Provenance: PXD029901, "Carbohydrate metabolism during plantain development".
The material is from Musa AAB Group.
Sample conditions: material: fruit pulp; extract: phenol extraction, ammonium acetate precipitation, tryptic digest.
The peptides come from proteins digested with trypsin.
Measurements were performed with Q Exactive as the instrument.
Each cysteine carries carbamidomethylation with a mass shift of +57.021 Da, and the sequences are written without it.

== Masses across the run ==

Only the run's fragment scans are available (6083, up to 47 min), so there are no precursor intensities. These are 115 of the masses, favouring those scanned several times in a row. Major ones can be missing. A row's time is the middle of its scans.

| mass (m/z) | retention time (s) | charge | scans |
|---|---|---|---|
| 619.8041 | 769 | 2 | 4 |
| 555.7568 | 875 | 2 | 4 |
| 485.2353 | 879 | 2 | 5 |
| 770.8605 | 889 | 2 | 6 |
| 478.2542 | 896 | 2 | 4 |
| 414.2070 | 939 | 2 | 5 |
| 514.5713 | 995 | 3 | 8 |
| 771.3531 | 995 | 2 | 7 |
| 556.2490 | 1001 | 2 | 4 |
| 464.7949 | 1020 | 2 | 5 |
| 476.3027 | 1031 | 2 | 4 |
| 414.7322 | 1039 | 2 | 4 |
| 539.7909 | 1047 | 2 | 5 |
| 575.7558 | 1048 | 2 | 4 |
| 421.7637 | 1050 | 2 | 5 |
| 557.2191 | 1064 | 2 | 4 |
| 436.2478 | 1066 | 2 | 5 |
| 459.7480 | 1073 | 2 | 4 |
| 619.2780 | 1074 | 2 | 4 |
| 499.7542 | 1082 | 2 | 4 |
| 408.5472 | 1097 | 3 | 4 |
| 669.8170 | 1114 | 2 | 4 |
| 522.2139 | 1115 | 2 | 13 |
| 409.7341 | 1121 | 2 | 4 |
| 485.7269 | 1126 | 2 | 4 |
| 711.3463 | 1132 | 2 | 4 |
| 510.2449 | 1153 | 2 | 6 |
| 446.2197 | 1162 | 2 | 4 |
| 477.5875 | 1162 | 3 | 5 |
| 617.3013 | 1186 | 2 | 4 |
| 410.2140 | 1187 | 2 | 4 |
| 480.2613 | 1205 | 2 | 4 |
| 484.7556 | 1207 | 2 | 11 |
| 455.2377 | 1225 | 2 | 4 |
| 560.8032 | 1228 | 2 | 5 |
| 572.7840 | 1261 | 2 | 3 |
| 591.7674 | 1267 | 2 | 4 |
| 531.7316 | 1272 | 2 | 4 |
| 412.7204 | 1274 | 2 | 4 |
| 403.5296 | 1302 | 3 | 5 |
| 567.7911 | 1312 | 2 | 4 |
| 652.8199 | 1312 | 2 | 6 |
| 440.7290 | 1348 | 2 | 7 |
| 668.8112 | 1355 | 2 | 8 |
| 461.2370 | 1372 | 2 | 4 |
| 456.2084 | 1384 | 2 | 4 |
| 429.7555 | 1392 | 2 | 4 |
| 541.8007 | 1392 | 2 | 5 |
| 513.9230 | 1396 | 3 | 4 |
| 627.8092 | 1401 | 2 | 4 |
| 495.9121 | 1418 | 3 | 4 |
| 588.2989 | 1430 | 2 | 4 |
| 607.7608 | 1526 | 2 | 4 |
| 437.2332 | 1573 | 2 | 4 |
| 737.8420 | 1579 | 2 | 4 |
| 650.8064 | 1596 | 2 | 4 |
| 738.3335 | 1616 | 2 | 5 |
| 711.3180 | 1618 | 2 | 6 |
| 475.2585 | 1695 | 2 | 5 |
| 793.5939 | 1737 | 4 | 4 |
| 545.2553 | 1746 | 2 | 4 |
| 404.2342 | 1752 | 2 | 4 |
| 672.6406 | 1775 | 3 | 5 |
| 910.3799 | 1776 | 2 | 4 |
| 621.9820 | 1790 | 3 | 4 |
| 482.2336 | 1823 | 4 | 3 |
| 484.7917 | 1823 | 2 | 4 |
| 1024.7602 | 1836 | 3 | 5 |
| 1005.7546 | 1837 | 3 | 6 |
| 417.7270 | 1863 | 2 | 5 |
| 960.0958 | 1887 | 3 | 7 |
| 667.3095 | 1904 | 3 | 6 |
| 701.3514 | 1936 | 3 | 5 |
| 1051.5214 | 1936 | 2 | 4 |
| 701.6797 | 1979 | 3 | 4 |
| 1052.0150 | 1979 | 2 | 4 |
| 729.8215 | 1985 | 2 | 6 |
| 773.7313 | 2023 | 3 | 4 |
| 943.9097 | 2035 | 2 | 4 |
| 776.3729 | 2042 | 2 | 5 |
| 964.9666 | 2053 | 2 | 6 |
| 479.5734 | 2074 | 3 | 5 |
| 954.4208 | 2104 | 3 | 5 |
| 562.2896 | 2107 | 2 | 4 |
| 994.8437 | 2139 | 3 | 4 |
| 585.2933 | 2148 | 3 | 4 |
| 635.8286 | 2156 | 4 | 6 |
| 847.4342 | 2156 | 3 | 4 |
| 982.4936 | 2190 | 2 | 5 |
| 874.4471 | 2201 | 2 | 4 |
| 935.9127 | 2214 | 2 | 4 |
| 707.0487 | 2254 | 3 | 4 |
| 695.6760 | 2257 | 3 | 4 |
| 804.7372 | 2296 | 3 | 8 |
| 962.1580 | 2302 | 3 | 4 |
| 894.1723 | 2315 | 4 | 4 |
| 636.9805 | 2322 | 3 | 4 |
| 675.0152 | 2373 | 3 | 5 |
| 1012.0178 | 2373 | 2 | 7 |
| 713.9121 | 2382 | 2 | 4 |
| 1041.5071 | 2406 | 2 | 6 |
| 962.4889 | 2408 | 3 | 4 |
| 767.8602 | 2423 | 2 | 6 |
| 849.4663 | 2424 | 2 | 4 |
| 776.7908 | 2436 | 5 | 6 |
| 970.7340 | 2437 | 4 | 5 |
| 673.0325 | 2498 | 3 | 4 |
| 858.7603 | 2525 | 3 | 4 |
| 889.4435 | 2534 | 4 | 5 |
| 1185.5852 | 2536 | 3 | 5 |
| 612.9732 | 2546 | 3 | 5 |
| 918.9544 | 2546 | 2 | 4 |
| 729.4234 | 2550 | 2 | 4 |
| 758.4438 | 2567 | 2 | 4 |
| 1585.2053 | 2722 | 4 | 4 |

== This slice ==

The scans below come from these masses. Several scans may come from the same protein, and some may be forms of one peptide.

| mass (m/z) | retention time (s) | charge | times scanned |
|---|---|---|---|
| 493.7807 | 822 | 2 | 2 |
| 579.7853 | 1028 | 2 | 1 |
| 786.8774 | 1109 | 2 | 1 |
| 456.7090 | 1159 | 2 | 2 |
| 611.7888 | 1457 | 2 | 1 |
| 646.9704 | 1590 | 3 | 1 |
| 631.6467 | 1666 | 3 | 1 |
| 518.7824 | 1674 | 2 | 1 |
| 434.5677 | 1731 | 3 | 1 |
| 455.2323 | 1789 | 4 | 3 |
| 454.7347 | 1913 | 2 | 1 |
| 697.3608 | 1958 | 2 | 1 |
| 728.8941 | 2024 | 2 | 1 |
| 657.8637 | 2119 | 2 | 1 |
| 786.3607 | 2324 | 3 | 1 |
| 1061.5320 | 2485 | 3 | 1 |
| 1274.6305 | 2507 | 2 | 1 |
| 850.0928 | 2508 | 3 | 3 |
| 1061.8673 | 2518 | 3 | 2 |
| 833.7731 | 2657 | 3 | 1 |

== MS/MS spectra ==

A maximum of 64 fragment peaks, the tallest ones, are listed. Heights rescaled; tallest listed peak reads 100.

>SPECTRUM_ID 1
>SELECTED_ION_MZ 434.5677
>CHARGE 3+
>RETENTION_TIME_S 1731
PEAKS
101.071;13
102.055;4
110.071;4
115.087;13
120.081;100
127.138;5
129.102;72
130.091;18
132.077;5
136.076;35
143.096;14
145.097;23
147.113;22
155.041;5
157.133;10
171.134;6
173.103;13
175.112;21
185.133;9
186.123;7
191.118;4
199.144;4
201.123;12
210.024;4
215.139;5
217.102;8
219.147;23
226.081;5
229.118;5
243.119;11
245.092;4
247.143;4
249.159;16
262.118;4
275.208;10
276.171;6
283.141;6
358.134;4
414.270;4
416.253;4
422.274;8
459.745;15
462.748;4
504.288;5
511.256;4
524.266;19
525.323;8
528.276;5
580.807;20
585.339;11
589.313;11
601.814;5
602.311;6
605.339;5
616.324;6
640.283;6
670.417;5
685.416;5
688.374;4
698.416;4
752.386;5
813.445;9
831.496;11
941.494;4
Suggested sequence: VFNQDLYFKK
Confidence: 99%
Protein: Pyruvate kinase (GSMUA_318410.1, A0A8D7FF60, Musa acuminata)
Interpreted peaks:
147.11: y1
275.21: y2
422.27: y3
585.34: y4
698.42: y5
813.45: y6
941.49: y7
528.28: y8++
601.81: y9++
247.14: b2
129.10: y1-H2O
462.75: y7-NH3++
219.15: a2
358.13: NQD internal
101.07: immonium Q
120.08: immonium F
136.08: immonium Y
602.31: y9++ M+1

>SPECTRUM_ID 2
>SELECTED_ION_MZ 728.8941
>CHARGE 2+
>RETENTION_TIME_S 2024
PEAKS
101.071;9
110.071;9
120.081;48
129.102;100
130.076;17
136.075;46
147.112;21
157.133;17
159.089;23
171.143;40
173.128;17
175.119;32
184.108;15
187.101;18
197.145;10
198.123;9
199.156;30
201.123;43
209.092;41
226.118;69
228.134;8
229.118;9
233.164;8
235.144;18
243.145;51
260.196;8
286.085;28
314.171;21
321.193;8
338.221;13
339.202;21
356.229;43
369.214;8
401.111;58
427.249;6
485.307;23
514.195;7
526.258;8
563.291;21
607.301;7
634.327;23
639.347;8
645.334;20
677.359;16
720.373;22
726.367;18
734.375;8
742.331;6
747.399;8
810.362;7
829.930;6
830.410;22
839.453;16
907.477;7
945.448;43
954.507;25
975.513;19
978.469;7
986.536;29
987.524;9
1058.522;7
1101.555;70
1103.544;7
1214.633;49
Suggested sequence: NKIDFLSLSYTR
Confidence: 99%
Protein: Pyruvate kinase (GSMUA_318410.1, A0A8D7FF60, Musa acuminata)
Interpreted peaks:
175.12: y1
526.26: y4
639.35: y5
726.37: y6
839.45: y7
986.54: y8
1101.56: y9
1214.63: y10
243.15: b2
356.23: b3
226.12: b2-NH3
338.22: b3-H2O
339.20: b3-NH3
720.37: parent-NH3++
120.08: immonium F
136.08: immonium Y

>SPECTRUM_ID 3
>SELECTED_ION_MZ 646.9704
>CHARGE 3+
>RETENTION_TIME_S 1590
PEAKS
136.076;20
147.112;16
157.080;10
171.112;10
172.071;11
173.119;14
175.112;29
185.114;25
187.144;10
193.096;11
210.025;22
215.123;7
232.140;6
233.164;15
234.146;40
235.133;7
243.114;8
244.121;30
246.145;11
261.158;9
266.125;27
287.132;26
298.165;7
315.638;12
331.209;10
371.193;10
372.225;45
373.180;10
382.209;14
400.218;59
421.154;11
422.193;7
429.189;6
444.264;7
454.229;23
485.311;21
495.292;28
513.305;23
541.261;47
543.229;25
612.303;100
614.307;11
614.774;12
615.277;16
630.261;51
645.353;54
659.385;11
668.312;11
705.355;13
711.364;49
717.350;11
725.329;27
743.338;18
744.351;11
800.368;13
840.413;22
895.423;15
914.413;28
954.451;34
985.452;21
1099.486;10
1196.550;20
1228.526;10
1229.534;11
Suggested sequence: HQYNSLGGGANEVASGYSK
Confidence: 99%
Protein: (wild Malaysian banana) hypothetical protein (GSMUA_68040.1, A0A804I295, Musa acuminata)
Interpreted peaks:
147.11: y1
234.15: y2
454.23: y4
541.26: y5
612.30: y6
711.36: y7
840.41: y8
954.45: y9
1196.55: y13
266.13: b2
429.19: b3
543.23: b4
630.26: b5
315.64: b5++
743.34: b6
800.37: b7
914.41: b9
985.45: b10
1099.49: b11
1228.53: b12
614.77: b12++
725.33: b6-H2O
171.11: LG internal
172.07: GGG internal
136.08: immonium Y
615.28: b12++ M+1
1229.53: b12 M+1

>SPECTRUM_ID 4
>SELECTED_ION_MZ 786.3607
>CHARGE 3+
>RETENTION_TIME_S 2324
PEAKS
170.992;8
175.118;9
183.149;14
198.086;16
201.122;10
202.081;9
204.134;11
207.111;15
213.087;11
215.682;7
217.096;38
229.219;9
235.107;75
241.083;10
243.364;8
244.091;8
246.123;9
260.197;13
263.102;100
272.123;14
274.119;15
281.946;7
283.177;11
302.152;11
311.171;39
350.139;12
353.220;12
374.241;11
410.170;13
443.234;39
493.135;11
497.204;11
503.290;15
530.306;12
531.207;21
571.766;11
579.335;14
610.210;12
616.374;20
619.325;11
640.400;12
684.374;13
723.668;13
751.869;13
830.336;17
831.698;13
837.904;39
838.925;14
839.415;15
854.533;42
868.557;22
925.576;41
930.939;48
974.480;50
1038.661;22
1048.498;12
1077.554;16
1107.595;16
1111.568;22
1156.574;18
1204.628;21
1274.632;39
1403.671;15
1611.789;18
Suggested sequence: FDFSWGDVEYHQETLENLK
Confidence: 99%
Protein: Pyruvate kinase (GSMUA_318410.1, A0A8D7FF60, Musa acuminata)
Interpreted peaks:
260.20: y2
374.24: y3
503.29: y4
616.37: y5
1111.57: y9
1274.63: y10
1403.67: y11
751.87: y12++
837.90: y14++
930.94: y15++
263.10: b2
410.17: b3
497.20: b4
235.11: a2
272.12: GDV internal

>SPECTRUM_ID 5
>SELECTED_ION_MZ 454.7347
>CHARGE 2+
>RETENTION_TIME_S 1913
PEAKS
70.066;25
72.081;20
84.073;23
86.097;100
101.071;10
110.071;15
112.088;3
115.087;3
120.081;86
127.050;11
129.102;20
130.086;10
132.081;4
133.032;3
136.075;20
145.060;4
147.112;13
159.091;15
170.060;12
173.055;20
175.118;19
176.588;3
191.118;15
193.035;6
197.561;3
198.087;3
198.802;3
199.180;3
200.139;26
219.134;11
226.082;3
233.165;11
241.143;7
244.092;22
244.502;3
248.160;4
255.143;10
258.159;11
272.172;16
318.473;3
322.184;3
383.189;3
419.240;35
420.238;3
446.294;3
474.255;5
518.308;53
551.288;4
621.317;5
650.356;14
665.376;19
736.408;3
Suggested sequence: GDAFVFPR
Confidence: 99%
Protein: Germin-like protein (GSMUA_249800.1, A0A804KQQ5, Musa acuminata)
Interpreted peaks:
175.12: y1
272.17: y2
419.24: y3
518.31: y4
665.38: y5
736.41: y6
173.06: b2
244.09: b3
255.14: y2-NH3
226.08: b3-H2O
145.06: a2
70.07: immonium P
72.08: immonium V
112.09: immonium R-NH3
120.08: immonium F

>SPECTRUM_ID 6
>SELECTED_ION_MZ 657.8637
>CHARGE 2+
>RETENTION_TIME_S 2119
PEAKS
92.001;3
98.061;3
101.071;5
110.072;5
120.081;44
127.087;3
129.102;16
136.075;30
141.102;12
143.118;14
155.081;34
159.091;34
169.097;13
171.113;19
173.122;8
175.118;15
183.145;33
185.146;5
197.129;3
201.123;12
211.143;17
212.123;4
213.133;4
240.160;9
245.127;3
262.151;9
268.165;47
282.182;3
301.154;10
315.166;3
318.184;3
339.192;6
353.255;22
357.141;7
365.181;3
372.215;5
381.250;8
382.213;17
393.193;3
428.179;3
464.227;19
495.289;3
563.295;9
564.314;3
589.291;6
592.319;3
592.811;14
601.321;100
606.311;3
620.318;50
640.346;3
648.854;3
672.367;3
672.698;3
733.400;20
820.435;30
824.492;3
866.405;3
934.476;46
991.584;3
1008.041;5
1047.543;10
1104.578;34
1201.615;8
Suggested sequence: LPGLNSLGVAMSR
Confidence: 99%
Protein: Germin-like protein (GSMUA_249800.1, A0A804KQQ5, Musa acuminata)
Interpreted peaks:
175.12: y1
262.15: y2
393.19: y3
464.23: y4
563.30: y5
620.32: y6
733.40: y7
820.44: y8
934.48: y9
1047.54: y10
1104.58: y11
1201.62: y12
601.32: y12++
211.14: b2
268.17: b3
381.25: b4
495.29: b5
245.13: y2-NH3
592.32: y12-H2O++
592.81: y12-NH3++
564.31: b6-H2O
353.26: a4
648.85: parent-H2O++
127.09: PG-CO internal
143.12: GL-CO internal
155.08: PG internal
171.11: GL internal
201.12: SL internal
315.17: LNS internal

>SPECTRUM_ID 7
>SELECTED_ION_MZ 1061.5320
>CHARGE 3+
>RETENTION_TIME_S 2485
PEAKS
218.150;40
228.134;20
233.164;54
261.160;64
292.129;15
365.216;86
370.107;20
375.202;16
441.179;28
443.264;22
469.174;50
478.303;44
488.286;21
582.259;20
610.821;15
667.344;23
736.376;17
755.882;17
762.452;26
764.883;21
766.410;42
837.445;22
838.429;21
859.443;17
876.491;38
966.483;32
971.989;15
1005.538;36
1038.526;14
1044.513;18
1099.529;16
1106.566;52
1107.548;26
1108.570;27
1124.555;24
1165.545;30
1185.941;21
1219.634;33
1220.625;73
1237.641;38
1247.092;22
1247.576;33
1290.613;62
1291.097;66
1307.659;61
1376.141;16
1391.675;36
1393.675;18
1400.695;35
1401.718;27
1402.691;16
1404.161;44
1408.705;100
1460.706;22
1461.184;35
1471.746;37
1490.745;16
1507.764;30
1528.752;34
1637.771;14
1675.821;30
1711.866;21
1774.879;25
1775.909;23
Suggested sequence: SSEILHVAEGTLYAGFVTSNTENGNLLFAK
Confidence: 90%
Protein: Germin-like protein (GSMUA_249800.1, A0A804KQQ5, Musa acuminata)
Interpreted peaks:
218.15: y2
365.22: y3
478.30: y4
762.45: y7
876.49: y8
1005.54: y9
1106.57: y10
1220.63: y11
610.82: y11++
1307.66: y12
1408.71: y13
1507.76: y14
1711.87: y16
667.34: b6
766.41: b7
837.45: b8
966.48: b9
1124.56: b11
1237.64: b12
1400.70: b13
1471.75: b14
736.38: b14++
1528.75: b15
764.88: b15++
1675.82: b16
838.43: b16++
1774.88: b17
1290.61: y12-NH3
1391.68: y13-NH3
1490.75: y14-NH3
1219.63: b12-H2O
755.88: b15-H2O++
228.13: NL internal
233.16: LF-CO internal
261.16: LF internal
292.13: YAG internal
375.20: AGFV internal
488.29: NLLF internal

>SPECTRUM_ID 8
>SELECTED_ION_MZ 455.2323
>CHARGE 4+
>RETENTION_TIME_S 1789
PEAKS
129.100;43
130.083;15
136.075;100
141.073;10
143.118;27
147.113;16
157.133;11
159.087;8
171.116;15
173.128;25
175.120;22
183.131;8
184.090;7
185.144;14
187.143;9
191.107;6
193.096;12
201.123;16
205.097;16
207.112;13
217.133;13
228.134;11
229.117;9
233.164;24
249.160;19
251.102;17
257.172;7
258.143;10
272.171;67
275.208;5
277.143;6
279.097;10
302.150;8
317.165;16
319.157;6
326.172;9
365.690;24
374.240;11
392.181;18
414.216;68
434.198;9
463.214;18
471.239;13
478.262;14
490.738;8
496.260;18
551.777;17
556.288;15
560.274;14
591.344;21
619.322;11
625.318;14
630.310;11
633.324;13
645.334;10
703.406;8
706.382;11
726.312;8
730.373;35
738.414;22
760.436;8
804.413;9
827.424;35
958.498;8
Suggested sequence: IDYAPFGLNPPHSHPR
Confidence: 99%
Protein: Germin-like protein (GSMUA_249800.1, A0A804KQQ5, Musa acuminata)
Interpreted peaks:
175.12: y1
272.17: y2
496.26: y4
633.32: y5
317.17: y5++
730.37: y6
365.69: y6++
827.42: y7
414.22: y7++
471.24: y8++
556.29: y10++
229.12: b2
392.18: b3
463.21: b4
560.27: b5
201.12: a2
205.10: FG internal
228.13: LN internal
251.10: DY-CO internal
279.10: DY internal
302.15: PFG internal
136.08: immonium Y

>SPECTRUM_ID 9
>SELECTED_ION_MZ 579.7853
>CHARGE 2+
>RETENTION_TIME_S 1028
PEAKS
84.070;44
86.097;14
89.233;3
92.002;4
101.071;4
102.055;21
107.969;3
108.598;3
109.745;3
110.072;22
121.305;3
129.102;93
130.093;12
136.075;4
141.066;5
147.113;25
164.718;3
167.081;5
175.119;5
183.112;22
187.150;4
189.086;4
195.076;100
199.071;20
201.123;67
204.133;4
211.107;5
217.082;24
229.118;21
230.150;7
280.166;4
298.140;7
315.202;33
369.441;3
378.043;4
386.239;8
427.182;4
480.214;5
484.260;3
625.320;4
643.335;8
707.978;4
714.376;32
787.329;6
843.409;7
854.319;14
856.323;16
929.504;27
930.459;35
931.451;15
Suggested sequence: EVSEAEQAPAK
Confidence: 99%
Protein: (wild Malaysian banana) hypothetical protein (GSMUA_68040.1, A0A804I295, Musa acuminata)
Interpreted peaks:
147.11: y1
315.20: y3
386.24: y4
643.34: y6
714.38: y7
930.46: y9
229.12: b2
129.10: y1-H2O
211.11: b2-H2O
298.14: b3-H2O
427.18: b4-H2O
102.06: a1
201.12: a2
101.07: immonium Q

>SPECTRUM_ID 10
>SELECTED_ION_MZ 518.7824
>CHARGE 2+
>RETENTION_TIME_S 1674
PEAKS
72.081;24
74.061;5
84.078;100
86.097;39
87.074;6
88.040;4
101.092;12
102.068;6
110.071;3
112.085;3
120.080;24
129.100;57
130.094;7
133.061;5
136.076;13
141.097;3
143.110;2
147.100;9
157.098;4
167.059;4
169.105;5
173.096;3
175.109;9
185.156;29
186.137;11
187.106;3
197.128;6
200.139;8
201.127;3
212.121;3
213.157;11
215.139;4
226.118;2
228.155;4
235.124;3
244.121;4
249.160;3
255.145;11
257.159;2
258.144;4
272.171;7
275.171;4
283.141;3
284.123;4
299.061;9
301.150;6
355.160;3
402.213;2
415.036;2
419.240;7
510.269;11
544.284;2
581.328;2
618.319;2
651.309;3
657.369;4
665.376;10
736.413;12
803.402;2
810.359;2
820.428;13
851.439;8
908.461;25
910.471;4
Compared with scan 5, the neutral mass is about 128.10 Da heavier. Recurring here: that scan's y2, y3, y5 and y6. Moved by the same mass: scan 5's b2 to 301.15 (b3 here).
Suggested sequence: KGDAFVFPR
Confidence: 99%
Protein: Germin-like protein (GSMUA_249800.1, A0A804KQQ5, Musa acuminata)
Interpreted peaks:
272.17: y2
419.24: y3
665.38: y5
736.41: y6
851.44: y7
908.46: y8
301.15: b3
618.32: b6
255.15: y2-NH3
402.21: y3-NH3
283.14: b3-H2O
284.12: b3-NH3
355.16: b4-NH3
510.27: parent-NH3++
72.08: immonium V
88.04: immonium D
120.08: immonium F

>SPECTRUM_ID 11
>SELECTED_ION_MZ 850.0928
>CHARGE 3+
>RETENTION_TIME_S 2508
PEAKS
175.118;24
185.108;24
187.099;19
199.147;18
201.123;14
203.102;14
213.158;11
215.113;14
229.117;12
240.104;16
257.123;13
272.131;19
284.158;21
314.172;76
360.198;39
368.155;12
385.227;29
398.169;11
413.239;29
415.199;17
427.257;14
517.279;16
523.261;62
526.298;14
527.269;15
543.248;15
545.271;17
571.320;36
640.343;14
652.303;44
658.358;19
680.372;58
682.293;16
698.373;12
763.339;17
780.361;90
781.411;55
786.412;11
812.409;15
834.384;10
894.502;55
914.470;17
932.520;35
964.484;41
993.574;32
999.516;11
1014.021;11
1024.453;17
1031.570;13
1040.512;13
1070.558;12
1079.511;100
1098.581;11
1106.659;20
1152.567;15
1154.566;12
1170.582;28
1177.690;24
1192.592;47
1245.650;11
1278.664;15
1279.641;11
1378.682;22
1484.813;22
Suggested sequence: TTVGWLQQQQWLDIAQEYGQR
Confidence: 99%
Protein: a variant or close relative of Germin-like protein (GSMUA_249800.1, A0A804KQQ5, Musa acuminata)
Interpreted peaks:
175.12: y1
360.20: y3
523.26: y4
652.30: y5
780.36: y6
964.48: y8
1079.51: y9
1192.59: y10
1378.68: y11
203.10: b2
545.27: b5
658.36: b6
786.41: b7
914.47: b8
1170.58: b10
763.34: y6-NH3
284.16: b3-H2O
640.34: b6-H2O
1152.57: b10-H2O
517.28: a5
201.12: TV internal
229.12: LD internal
257.12: QQ internal
413.24: LDIA internal
415.20: WLD internal

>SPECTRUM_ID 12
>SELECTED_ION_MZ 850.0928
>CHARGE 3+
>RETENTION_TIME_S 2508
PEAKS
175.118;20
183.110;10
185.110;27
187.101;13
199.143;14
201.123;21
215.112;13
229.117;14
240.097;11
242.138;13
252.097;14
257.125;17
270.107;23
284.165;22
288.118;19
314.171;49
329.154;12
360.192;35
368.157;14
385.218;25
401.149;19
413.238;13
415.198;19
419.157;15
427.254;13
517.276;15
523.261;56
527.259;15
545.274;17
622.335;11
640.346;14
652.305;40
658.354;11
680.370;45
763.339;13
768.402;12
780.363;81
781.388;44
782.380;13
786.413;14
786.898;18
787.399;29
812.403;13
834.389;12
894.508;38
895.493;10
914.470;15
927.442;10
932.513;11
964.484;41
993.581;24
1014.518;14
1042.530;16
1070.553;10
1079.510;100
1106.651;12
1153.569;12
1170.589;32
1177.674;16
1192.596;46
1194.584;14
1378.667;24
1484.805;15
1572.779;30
Same precursor as scan 11 and at about the same time. Shared peaks include scan 11's y1, y4, y5, y6, y8, y9, y10 and y11.
Suggested sequence: TTVGWLQQQQWLDIAQEYGQR
Confidence: 98%
Protein: a variant or close relative of Germin-like protein (GSMUA_249800.1, A0A804KQQ5, Musa acuminata)
Interpreted peaks:
175.12: y1
523.26: y4
652.31: y5
780.36: y6
964.48: y8
1079.51: y9
1192.60: y10
1378.67: y11
545.27: b5
658.35: b6
786.41: b7
914.47: b8
1042.53: b9
1170.59: b10
763.34: y6-NH3
527.26: b5-H2O
640.35: b6-H2O
768.40: b7-H2O
1153.57: b10-NH3
517.28: a5
201.12: TV internal
229.12: LD internal
257.13: QQ internal
413.24: LDIA internal
415.20: WLD internal

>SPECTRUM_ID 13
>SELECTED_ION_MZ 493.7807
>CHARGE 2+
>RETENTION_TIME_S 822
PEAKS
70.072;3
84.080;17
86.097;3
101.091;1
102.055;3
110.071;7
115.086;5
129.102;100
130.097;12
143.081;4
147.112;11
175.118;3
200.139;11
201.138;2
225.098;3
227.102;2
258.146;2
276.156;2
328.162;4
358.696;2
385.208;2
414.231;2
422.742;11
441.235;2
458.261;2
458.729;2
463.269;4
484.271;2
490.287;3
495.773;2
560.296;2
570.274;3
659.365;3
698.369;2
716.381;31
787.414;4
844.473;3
Suggested sequence: AKQVTFHR
Confidence: 90%
Protein: GTP-binding nuclear protein (GSMUA_261870.1, A0A8D6ZX07, Musa acuminata)
Interpreted peaks:
175.12: y1
560.30: y4
659.37: y5
787.41: y6
458.26: y7++
200.14: b2
441.24: y3-H2O
385.21: y6-H2O++
84.08: immonium K-NH3
110.07: immonium H

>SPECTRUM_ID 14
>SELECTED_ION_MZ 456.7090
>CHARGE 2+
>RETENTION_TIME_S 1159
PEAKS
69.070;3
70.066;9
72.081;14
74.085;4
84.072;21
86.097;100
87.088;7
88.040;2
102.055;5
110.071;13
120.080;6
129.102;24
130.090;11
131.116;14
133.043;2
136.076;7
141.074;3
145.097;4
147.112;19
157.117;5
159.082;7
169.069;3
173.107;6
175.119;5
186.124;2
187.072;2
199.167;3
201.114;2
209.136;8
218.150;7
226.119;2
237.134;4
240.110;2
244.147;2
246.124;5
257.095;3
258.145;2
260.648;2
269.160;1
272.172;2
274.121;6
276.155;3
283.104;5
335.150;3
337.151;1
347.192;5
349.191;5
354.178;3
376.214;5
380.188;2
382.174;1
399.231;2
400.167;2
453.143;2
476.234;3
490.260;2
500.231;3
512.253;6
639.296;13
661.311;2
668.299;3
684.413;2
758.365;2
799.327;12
Suggested sequence: ICYEAEK
Confidence: 99%
Protein: Pyruvate kinase (GSMUA_318410.1, A0A8D7FF60, Musa acuminata)
Interpreted peaks:
147.11: y1
276.16: y2
347.19: y3
476.23: y4
639.30: y5
799.33: y6
400.17: y6++
274.12: b2
129.10: y1-H2O
258.15: y2-H2O
246.12: a2
453.14: CYE internal
86.10: immonium L/I
102.06: immonium E
133.04: immonium C(cam)
136.08: immonium Y

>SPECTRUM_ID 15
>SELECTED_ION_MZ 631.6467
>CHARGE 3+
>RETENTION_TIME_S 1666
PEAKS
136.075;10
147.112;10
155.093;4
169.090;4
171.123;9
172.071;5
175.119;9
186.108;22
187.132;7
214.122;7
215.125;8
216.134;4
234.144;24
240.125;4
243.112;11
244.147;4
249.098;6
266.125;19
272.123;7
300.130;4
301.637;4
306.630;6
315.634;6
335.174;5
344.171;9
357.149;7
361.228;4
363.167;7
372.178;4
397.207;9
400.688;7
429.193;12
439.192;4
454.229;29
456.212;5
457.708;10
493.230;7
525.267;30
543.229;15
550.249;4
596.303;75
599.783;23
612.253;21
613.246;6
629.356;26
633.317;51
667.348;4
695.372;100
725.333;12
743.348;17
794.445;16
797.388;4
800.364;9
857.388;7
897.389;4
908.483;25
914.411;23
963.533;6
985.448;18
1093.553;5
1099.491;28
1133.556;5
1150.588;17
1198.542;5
Suggested sequence: HQYNSLGGGANVVAAGYSK
Confidence: 99%
Protein: a variant or close relative of (wild Malaysian banana) hypothetical protein (GSMUA_68040.1, A0A804I295, Musa acuminata)
Interpreted peaks:
147.11: y1
234.14: y2
397.21: y3
454.23: y4
525.27: y5
596.30: y6
695.37: y7
794.45: y8
908.48: y9
1093.55: y12
1150.59: y13
266.13: b2
429.19: b3
543.23: b4
272.12: b4++
315.63: b5++
743.35: b6
372.18: b6++
800.36: b7
400.69: b7++
857.39: b8
914.41: b9
457.71: b9++
985.45: b10
493.23: b10++
1099.49: b11
550.25: b11++
599.78: b12++
216.13: y2-H2O
1133.56: y13-NH3
667.35: y15-NH3++
249.10: b2-NH3
612.25: b5-H2O
306.63: b5-H2O++
725.33: b6-H2O
363.17: b6-H2O++
897.39: b9-NH3
172.07: GGG internal
300.13: GGAN internal
136.08: immonium Y

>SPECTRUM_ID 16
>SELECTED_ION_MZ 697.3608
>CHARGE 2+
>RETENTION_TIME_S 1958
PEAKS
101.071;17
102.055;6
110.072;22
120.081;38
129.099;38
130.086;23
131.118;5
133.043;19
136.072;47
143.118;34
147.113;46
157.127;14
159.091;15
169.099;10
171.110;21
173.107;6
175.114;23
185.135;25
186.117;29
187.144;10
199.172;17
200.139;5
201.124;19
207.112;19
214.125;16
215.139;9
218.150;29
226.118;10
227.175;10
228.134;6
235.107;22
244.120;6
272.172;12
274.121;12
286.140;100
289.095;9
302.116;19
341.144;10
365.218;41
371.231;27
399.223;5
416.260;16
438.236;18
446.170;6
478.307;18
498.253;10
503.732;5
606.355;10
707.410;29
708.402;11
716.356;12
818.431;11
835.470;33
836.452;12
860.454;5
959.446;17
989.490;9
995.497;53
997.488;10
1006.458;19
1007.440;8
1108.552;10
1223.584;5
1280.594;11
Suggested sequence: LGDLCQTQIFAK
Confidence: 99%
Protein: Pyruvate kinase (GSMUA_318410.1, A0A8D7FF60, Musa acuminata)
Interpreted peaks:
147.11: y1
218.15: y2
365.22: y3
478.31: y4
606.36: y5
707.41: y6
835.47: y7
995.50: y8
498.25: y8++
171.11: b2
286.14: b3
399.22: b4
130.09: y1-NH3
200.14: y2-H2O
201.12: y2-NH3
818.43: y7-NH3
143.12: a2
371.23: a4
274.12: LC internal
289.10: CQ internal
446.17: GDLC internal
101.07: immonium Q
120.08: immonium F
133.04: immonium C(cam)

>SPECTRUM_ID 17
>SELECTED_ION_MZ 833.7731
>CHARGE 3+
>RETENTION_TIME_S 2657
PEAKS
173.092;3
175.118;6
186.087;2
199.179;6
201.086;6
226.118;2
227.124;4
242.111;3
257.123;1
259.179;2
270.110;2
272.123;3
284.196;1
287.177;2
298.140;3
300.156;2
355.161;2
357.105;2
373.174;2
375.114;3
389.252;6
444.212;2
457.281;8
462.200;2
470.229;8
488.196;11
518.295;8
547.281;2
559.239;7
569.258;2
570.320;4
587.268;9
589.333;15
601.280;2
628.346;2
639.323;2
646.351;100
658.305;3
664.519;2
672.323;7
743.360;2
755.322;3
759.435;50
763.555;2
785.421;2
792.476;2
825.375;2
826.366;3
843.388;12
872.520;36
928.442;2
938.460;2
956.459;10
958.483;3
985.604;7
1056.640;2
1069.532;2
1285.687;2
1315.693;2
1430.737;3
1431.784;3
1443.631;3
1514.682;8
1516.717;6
Suggested sequence: AEATDVANAILDGSDAILLGAETLR
Confidence: 99%
Protein: Pyruvate kinase (GSMUA_318410.1, A0A8D7FF60, Musa acuminata)
Interpreted peaks:
175.12: y1
389.25: y3
518.30: y4
589.33: y5
646.35: y6
759.44: y7
872.52: y8
985.60: y9
1056.64: y10
1430.74: y14
201.09: b2
272.12: b3
373.17: b4
488.20: b5
587.27: b6
658.31: b7
843.39: b9
956.46: b10
1069.53: b11
1514.68: b16
628.35: y6-H2O
355.16: b4-H2O
569.26: b6-H2O
755.32: b8-NH3
825.38: b9-H2O
826.37: b9-NH3
938.46: b10-H2O
173.09: a2
186.09: AN internal
257.12: ANA internal
284.20: LLG internal
300.16: DAI internal
375.11: DGSD internal

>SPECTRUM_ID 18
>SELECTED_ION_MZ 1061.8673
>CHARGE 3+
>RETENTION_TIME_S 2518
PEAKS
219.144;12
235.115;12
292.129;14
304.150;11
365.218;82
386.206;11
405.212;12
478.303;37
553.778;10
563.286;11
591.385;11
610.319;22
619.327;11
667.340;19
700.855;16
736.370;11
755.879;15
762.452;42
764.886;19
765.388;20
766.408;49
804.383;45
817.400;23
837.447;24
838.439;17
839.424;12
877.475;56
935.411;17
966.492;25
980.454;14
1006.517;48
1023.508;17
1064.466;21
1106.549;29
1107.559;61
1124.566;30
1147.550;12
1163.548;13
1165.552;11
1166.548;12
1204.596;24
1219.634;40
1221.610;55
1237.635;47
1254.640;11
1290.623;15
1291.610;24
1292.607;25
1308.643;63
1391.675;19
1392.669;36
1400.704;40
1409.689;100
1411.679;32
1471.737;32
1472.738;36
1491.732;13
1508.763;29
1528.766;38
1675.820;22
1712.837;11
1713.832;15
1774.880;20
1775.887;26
Against scan 7, this peptide measures about 1.01 Da heavier. Shared peaks include that scan's b14++, b15, b15++, b16, b17, y3, y4 and y7. Moved by the same mass: scan 7's y10 to 1107.56, y11 to 1221.61, y12 to 1308.64, y13 to 1409.69, y14 to 1508.76.
Suggested sequence: SSEILHVAEGTLYAGFVTSNTEN(deam)GNLLFAK
Confidence: 98%
Protein: Germin-like protein (GSMUA_249800.1, A0A804KQQ5, Musa acuminata)
Interpreted peaks:
365.22: y3
478.30: y4
591.39: y5
762.45: y7
877.48: y8
1006.52: y9
1107.56: y10
1221.61: y11
1308.64: y12
1409.69: y13
1508.76: y14
1712.84: y16
667.34: b6
766.41: b7
837.45: b8
966.49: b9
1023.51: b10
1124.57: b11
1237.64: b12
619.33: b12++
1400.70: b13
700.86: b13++
1471.74: b14
736.37: b14++
1528.77: b15
764.89: b15++
1675.82: b16
1774.88: b17
1204.60: y11-NH3
1290.62: y12-H2O
1291.61: y12-NH3
1391.68: y13-H2O
1392.67: y13-NH3
1491.73: y14-NH3
1165.55: y22-NH3++
1106.55: b11-H2O
553.78: b11-H2O++
1219.63: b12-H2O
610.32: b12-H2O++
755.88: b15-H2O++
292.13: YAG internal
405.21: LYAG internal
765.39: b15++ M+1
1292.61: y12-NH3 M+1
1472.74: b14 M+1
1713.83: y16 M+1
1775.89: b17 M+1

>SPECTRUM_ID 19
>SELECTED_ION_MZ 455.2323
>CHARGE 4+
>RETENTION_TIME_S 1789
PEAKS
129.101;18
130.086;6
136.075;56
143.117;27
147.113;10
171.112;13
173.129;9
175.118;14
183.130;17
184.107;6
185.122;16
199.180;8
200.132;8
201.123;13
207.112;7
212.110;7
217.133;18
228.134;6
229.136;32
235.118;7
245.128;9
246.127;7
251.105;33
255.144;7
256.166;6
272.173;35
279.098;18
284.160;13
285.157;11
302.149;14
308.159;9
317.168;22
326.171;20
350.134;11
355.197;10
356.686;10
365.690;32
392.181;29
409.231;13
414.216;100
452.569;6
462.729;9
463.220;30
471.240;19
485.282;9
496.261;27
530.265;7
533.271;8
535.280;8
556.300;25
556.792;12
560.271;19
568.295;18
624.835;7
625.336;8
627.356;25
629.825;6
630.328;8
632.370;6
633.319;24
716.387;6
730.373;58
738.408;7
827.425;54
Same precursor as scan 8 and at about the same time. The peaks in common include scan 8's y4, y5, y5++, y6, y6++, y7, y7++ and y8++.
Suggested sequence: IDYAPFGLNPPHSHPR
Confidence: 99%
Protein: Germin-like protein (GSMUA_249800.1, A0A804KQQ5, Musa acuminata)
Interpreted peaks:
175.12: y1
272.17: y2
409.23: y3
496.26: y4
633.32: y5
317.17: y5++
730.37: y6
365.69: y6++
827.43: y7
414.22: y7++
471.24: y8++
629.83: y11++
452.57: y12+++
392.18: b3
463.22: b4
560.27: b5
255.14: y2-NH3
308.16: y5-H2O++
356.69: y6-H2O++
462.73: y8-NH3++
201.12: a2
143.12: GL-CO internal
171.11: GL internal
217.13: PF-CO internal
228.13: LN internal
235.12: PH internal
245.13: PF internal
251.11: DY-CO internal
279.10: DY internal
285.16: GLN internal
302.15: PFG internal
350.13: DYA internal
136.08: immonium Y
630.33: y11++ M+1

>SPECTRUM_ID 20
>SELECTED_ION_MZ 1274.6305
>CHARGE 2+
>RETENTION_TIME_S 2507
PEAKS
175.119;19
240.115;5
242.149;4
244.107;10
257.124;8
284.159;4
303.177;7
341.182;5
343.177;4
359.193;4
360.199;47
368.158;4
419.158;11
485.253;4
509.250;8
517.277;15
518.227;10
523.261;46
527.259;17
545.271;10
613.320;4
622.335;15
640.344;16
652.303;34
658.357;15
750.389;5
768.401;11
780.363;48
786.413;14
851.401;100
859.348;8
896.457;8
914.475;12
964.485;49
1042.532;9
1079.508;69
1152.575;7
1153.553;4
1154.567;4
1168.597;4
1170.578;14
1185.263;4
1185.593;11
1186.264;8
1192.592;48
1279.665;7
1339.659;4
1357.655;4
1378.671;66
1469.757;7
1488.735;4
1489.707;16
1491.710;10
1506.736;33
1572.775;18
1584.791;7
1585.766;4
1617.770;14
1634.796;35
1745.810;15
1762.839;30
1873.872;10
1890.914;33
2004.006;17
Same neutral mass as scan 11, at another charge and at about the same time. The peaks in common include scan 11's y3, y4, y5, y6, y8, y9, y10 and y11.
Suggested sequence: TTVGWLQQQQWLDIAQEYGQR
Confidence: 99%
Protein: a variant or close relative of Germin-like protein (GSMUA_249800.1, A0A804KQQ5, Musa acuminata)
Interpreted peaks:
175.12: y1
303.18: y2
360.20: y3
523.26: y4
652.30: y5
780.36: y6
851.40: y7
964.49: y8
1079.51: y9
1192.59: y10
1378.67: y11
1506.74: y12
1634.80: y13
1762.84: y14
1890.91: y15
2004.01: y16
359.19: b4
545.27: b5
658.36: b6
786.41: b7
914.48: b8
1042.53: b9
1170.58: b10
1469.76: b12
1584.79: b13
343.18: y3-NH3
1488.74: y12-H2O
1489.71: y12-NH3
1617.77: y13-NH3
1745.81: y14-NH3
1873.87: y15-NH3
284.16: b3-H2O
341.18: b4-H2O
527.26: b5-H2O
640.34: b6-H2O
768.40: b7-H2O
896.46: b8-H2O
1152.58: b10-H2O
1153.55: b10-NH3
1339.66: b11-NH3
517.28: a5
242.15: LQ internal
244.11: GW internal
257.12: QQ internal
485.25: GWLQ internal

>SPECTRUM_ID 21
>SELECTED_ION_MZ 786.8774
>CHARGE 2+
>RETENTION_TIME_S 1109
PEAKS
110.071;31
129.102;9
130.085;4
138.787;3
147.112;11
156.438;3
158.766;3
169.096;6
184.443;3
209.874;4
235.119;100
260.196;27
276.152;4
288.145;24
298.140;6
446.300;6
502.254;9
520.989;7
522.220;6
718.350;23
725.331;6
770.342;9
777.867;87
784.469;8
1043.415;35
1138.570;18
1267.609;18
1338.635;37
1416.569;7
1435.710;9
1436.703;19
Suggested sequence: HPAESTSSSNESVLK
Confidence: 99%
Protein: a variant or close relative of Pyruvate kinase (GSMUA_318410.1, A0A8D7FF60, Musa acuminata)
Interpreted peaks:
147.11: y1
260.20: y2
446.30: y4
1138.57: y11
1267.61: y12
1338.64: y13
1435.71: y14
718.35: y14++
235.12: b2
129.10: y1-H2O
130.09: y1-NH3
288.15: b3-H2O
777.87: parent-H2O++
169.10: PA internal
298.14: PAE internal
110.07: immonium H

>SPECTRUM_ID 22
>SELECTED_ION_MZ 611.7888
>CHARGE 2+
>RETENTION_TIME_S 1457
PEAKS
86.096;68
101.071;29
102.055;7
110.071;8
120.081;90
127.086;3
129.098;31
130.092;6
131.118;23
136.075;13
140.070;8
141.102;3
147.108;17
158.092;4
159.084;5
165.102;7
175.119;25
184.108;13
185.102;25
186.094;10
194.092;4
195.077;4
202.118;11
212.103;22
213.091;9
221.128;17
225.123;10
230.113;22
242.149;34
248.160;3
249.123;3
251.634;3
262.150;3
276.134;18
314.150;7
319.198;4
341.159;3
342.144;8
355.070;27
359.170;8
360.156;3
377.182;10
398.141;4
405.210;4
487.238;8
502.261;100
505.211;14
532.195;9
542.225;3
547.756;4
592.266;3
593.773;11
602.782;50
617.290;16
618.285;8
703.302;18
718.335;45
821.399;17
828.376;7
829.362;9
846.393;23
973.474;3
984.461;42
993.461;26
Suggested sequence: QTFQTDPTER
Confidence: 99%
Protein: (wild Malaysian banana) hypothetical protein (GSMUA_219640.1, A0A804KEM4, Musa acuminata)
Interpreted peaks:
175.12: y1
405.21: y3
502.26: y4
617.29: y5
718.34: y6
846.39: y7
993.46: y8
547.76: y9++
230.11: b2
377.18: b3
158.09: y1-NH3
828.38: y7-H2O
829.36: y7-NH3
212.10: b2-H2O
359.17: b3-H2O
360.16: b3-NH3
703.30: b6-H2O
101.07: a1
202.12: a2
602.78: parent-H2O++
221.13: TF-CO internal
249.12: TF internal
276.13: FQ internal
102.06: immonium E
120.08: immonium F

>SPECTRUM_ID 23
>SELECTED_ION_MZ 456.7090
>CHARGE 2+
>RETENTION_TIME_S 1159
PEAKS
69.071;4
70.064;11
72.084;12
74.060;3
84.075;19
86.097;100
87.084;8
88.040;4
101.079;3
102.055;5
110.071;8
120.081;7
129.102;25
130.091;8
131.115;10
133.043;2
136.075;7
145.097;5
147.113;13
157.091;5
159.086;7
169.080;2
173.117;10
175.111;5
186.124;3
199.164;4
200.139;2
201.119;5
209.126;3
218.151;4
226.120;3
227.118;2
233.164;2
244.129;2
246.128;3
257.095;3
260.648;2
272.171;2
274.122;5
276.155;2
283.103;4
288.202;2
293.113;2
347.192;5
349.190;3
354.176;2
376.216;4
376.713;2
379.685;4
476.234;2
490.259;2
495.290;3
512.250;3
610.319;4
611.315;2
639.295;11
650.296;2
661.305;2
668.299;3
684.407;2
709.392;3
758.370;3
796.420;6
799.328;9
Same precursor as scan 14 and at about the same time. Shared peaks include that scan's b2, y1, y2, y3, y4, y5 and y6.
Suggested sequence: ICYEAEK
Confidence: 99%
Protein: Pyruvate kinase (GSMUA_318410.1, A0A8D7FF60, Musa acuminata)
Interpreted peaks:
147.11: y1
276.16: y2
347.19: y3
476.23: y4
639.30: y5
799.33: y6
274.12: b2
129.10: y1-H2O
246.13: a2
86.10: immonium L/I
102.06: immonium E
133.04: immonium C(cam)
136.08: immonium Y

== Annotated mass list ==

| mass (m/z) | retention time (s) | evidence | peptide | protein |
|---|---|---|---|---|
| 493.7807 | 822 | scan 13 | AKQVTFHR | GTP-binding nuclear protein (A0A8D6ZX07) |
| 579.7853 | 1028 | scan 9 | EVSEAEQAPAK | (wild Malaysian banana) hypothetical protein (A0A804I295) |
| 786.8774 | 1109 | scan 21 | HPAESTSSSNESVLK | a variant or close relative of Pyruvate kinase (A0A8D7FF60) |
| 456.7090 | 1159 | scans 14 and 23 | ICYEAEK | Pyruvate kinase (A0A8D7FF60) |
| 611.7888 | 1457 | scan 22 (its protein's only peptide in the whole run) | QTFQTDPTER | (wild Malaysian banana) hypothetical protein (A0A804KEM4) (rests on one peptide) |
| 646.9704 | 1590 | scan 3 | HQYNSLGGGANEVASGYSK | (wild Malaysian banana) hypothetical protein (A0A804I295) |
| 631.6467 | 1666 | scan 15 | HQYNSLGGGANVVAAGYSK | a variant or close relative of (wild Malaysian banana) hypothetical protein (A0A804I295) |
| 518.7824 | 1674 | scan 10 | KGDAFVFPR | Germin-like protein (A0A804KQQ5) |
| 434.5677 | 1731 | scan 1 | VFNQDLYFKK | Pyruvate kinase (A0A8D7FF60) |
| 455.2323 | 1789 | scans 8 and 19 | IDYAPFGLNPPHSHPR | Germin-like protein (A0A804KQQ5) |
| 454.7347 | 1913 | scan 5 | GDAFVFPR | Germin-like protein (A0A804KQQ5) |
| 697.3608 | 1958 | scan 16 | LGDLCQTQIFAK | Pyruvate kinase (A0A8D7FF60) |
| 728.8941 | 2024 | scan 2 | NKIDFLSLSYTR | Pyruvate kinase (A0A8D7FF60) |
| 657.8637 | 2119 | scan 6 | LPGLNSLGVAMSR | Germin-like protein (A0A804KQQ5) |
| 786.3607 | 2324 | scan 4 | FDFSWGDVEYHQETLENLK | Pyruvate kinase (A0A8D7FF60) |
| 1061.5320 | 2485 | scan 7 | SSEILHVAEGTLYAGFVTSNTENGNLLFAK | Germin-like protein (A0A804KQQ5) |
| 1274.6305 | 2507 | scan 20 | TTVGWLQQQQWLDIAQEYGQR | a variant or close relative of Germin-like protein (A0A804KQQ5) |
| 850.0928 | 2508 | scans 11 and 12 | TTVGWLQQQQWLDIAQEYGQR | a variant or close relative of Germin-like protein (A0A804KQQ5) |
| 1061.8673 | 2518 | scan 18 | SSEILHVAEGTLYAGFVTSNTEN(deam)GNLLFAK | Germin-like protein (A0A804KQQ5) |
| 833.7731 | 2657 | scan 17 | AEATDVANAILDGSDAILLGAETLR | Pyruvate kinase (A0A8D7FF60) |

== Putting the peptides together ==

- Scans 1, 2, 4, 14, 16, 17, 21 and 23: 7 peptides of Pyruvate kinase (GSMUA_318410.1, A0A8D7FF60, Musa acuminata) or of its close relatives.
- Scans 3, 9 and 15: 3 peptides of (wild Malaysian banana) hypothetical protein (GSMUA_68040.1, A0A804I295, Musa acuminata) or of its close relatives.
- Scans 5, 6, 7, 8, 10, 11, 12, 18, 19 and 20: 6 peptides of Germin-like protein (GSMUA_249800.1, A0A804KQQ5, Musa acuminata) or of its close relatives.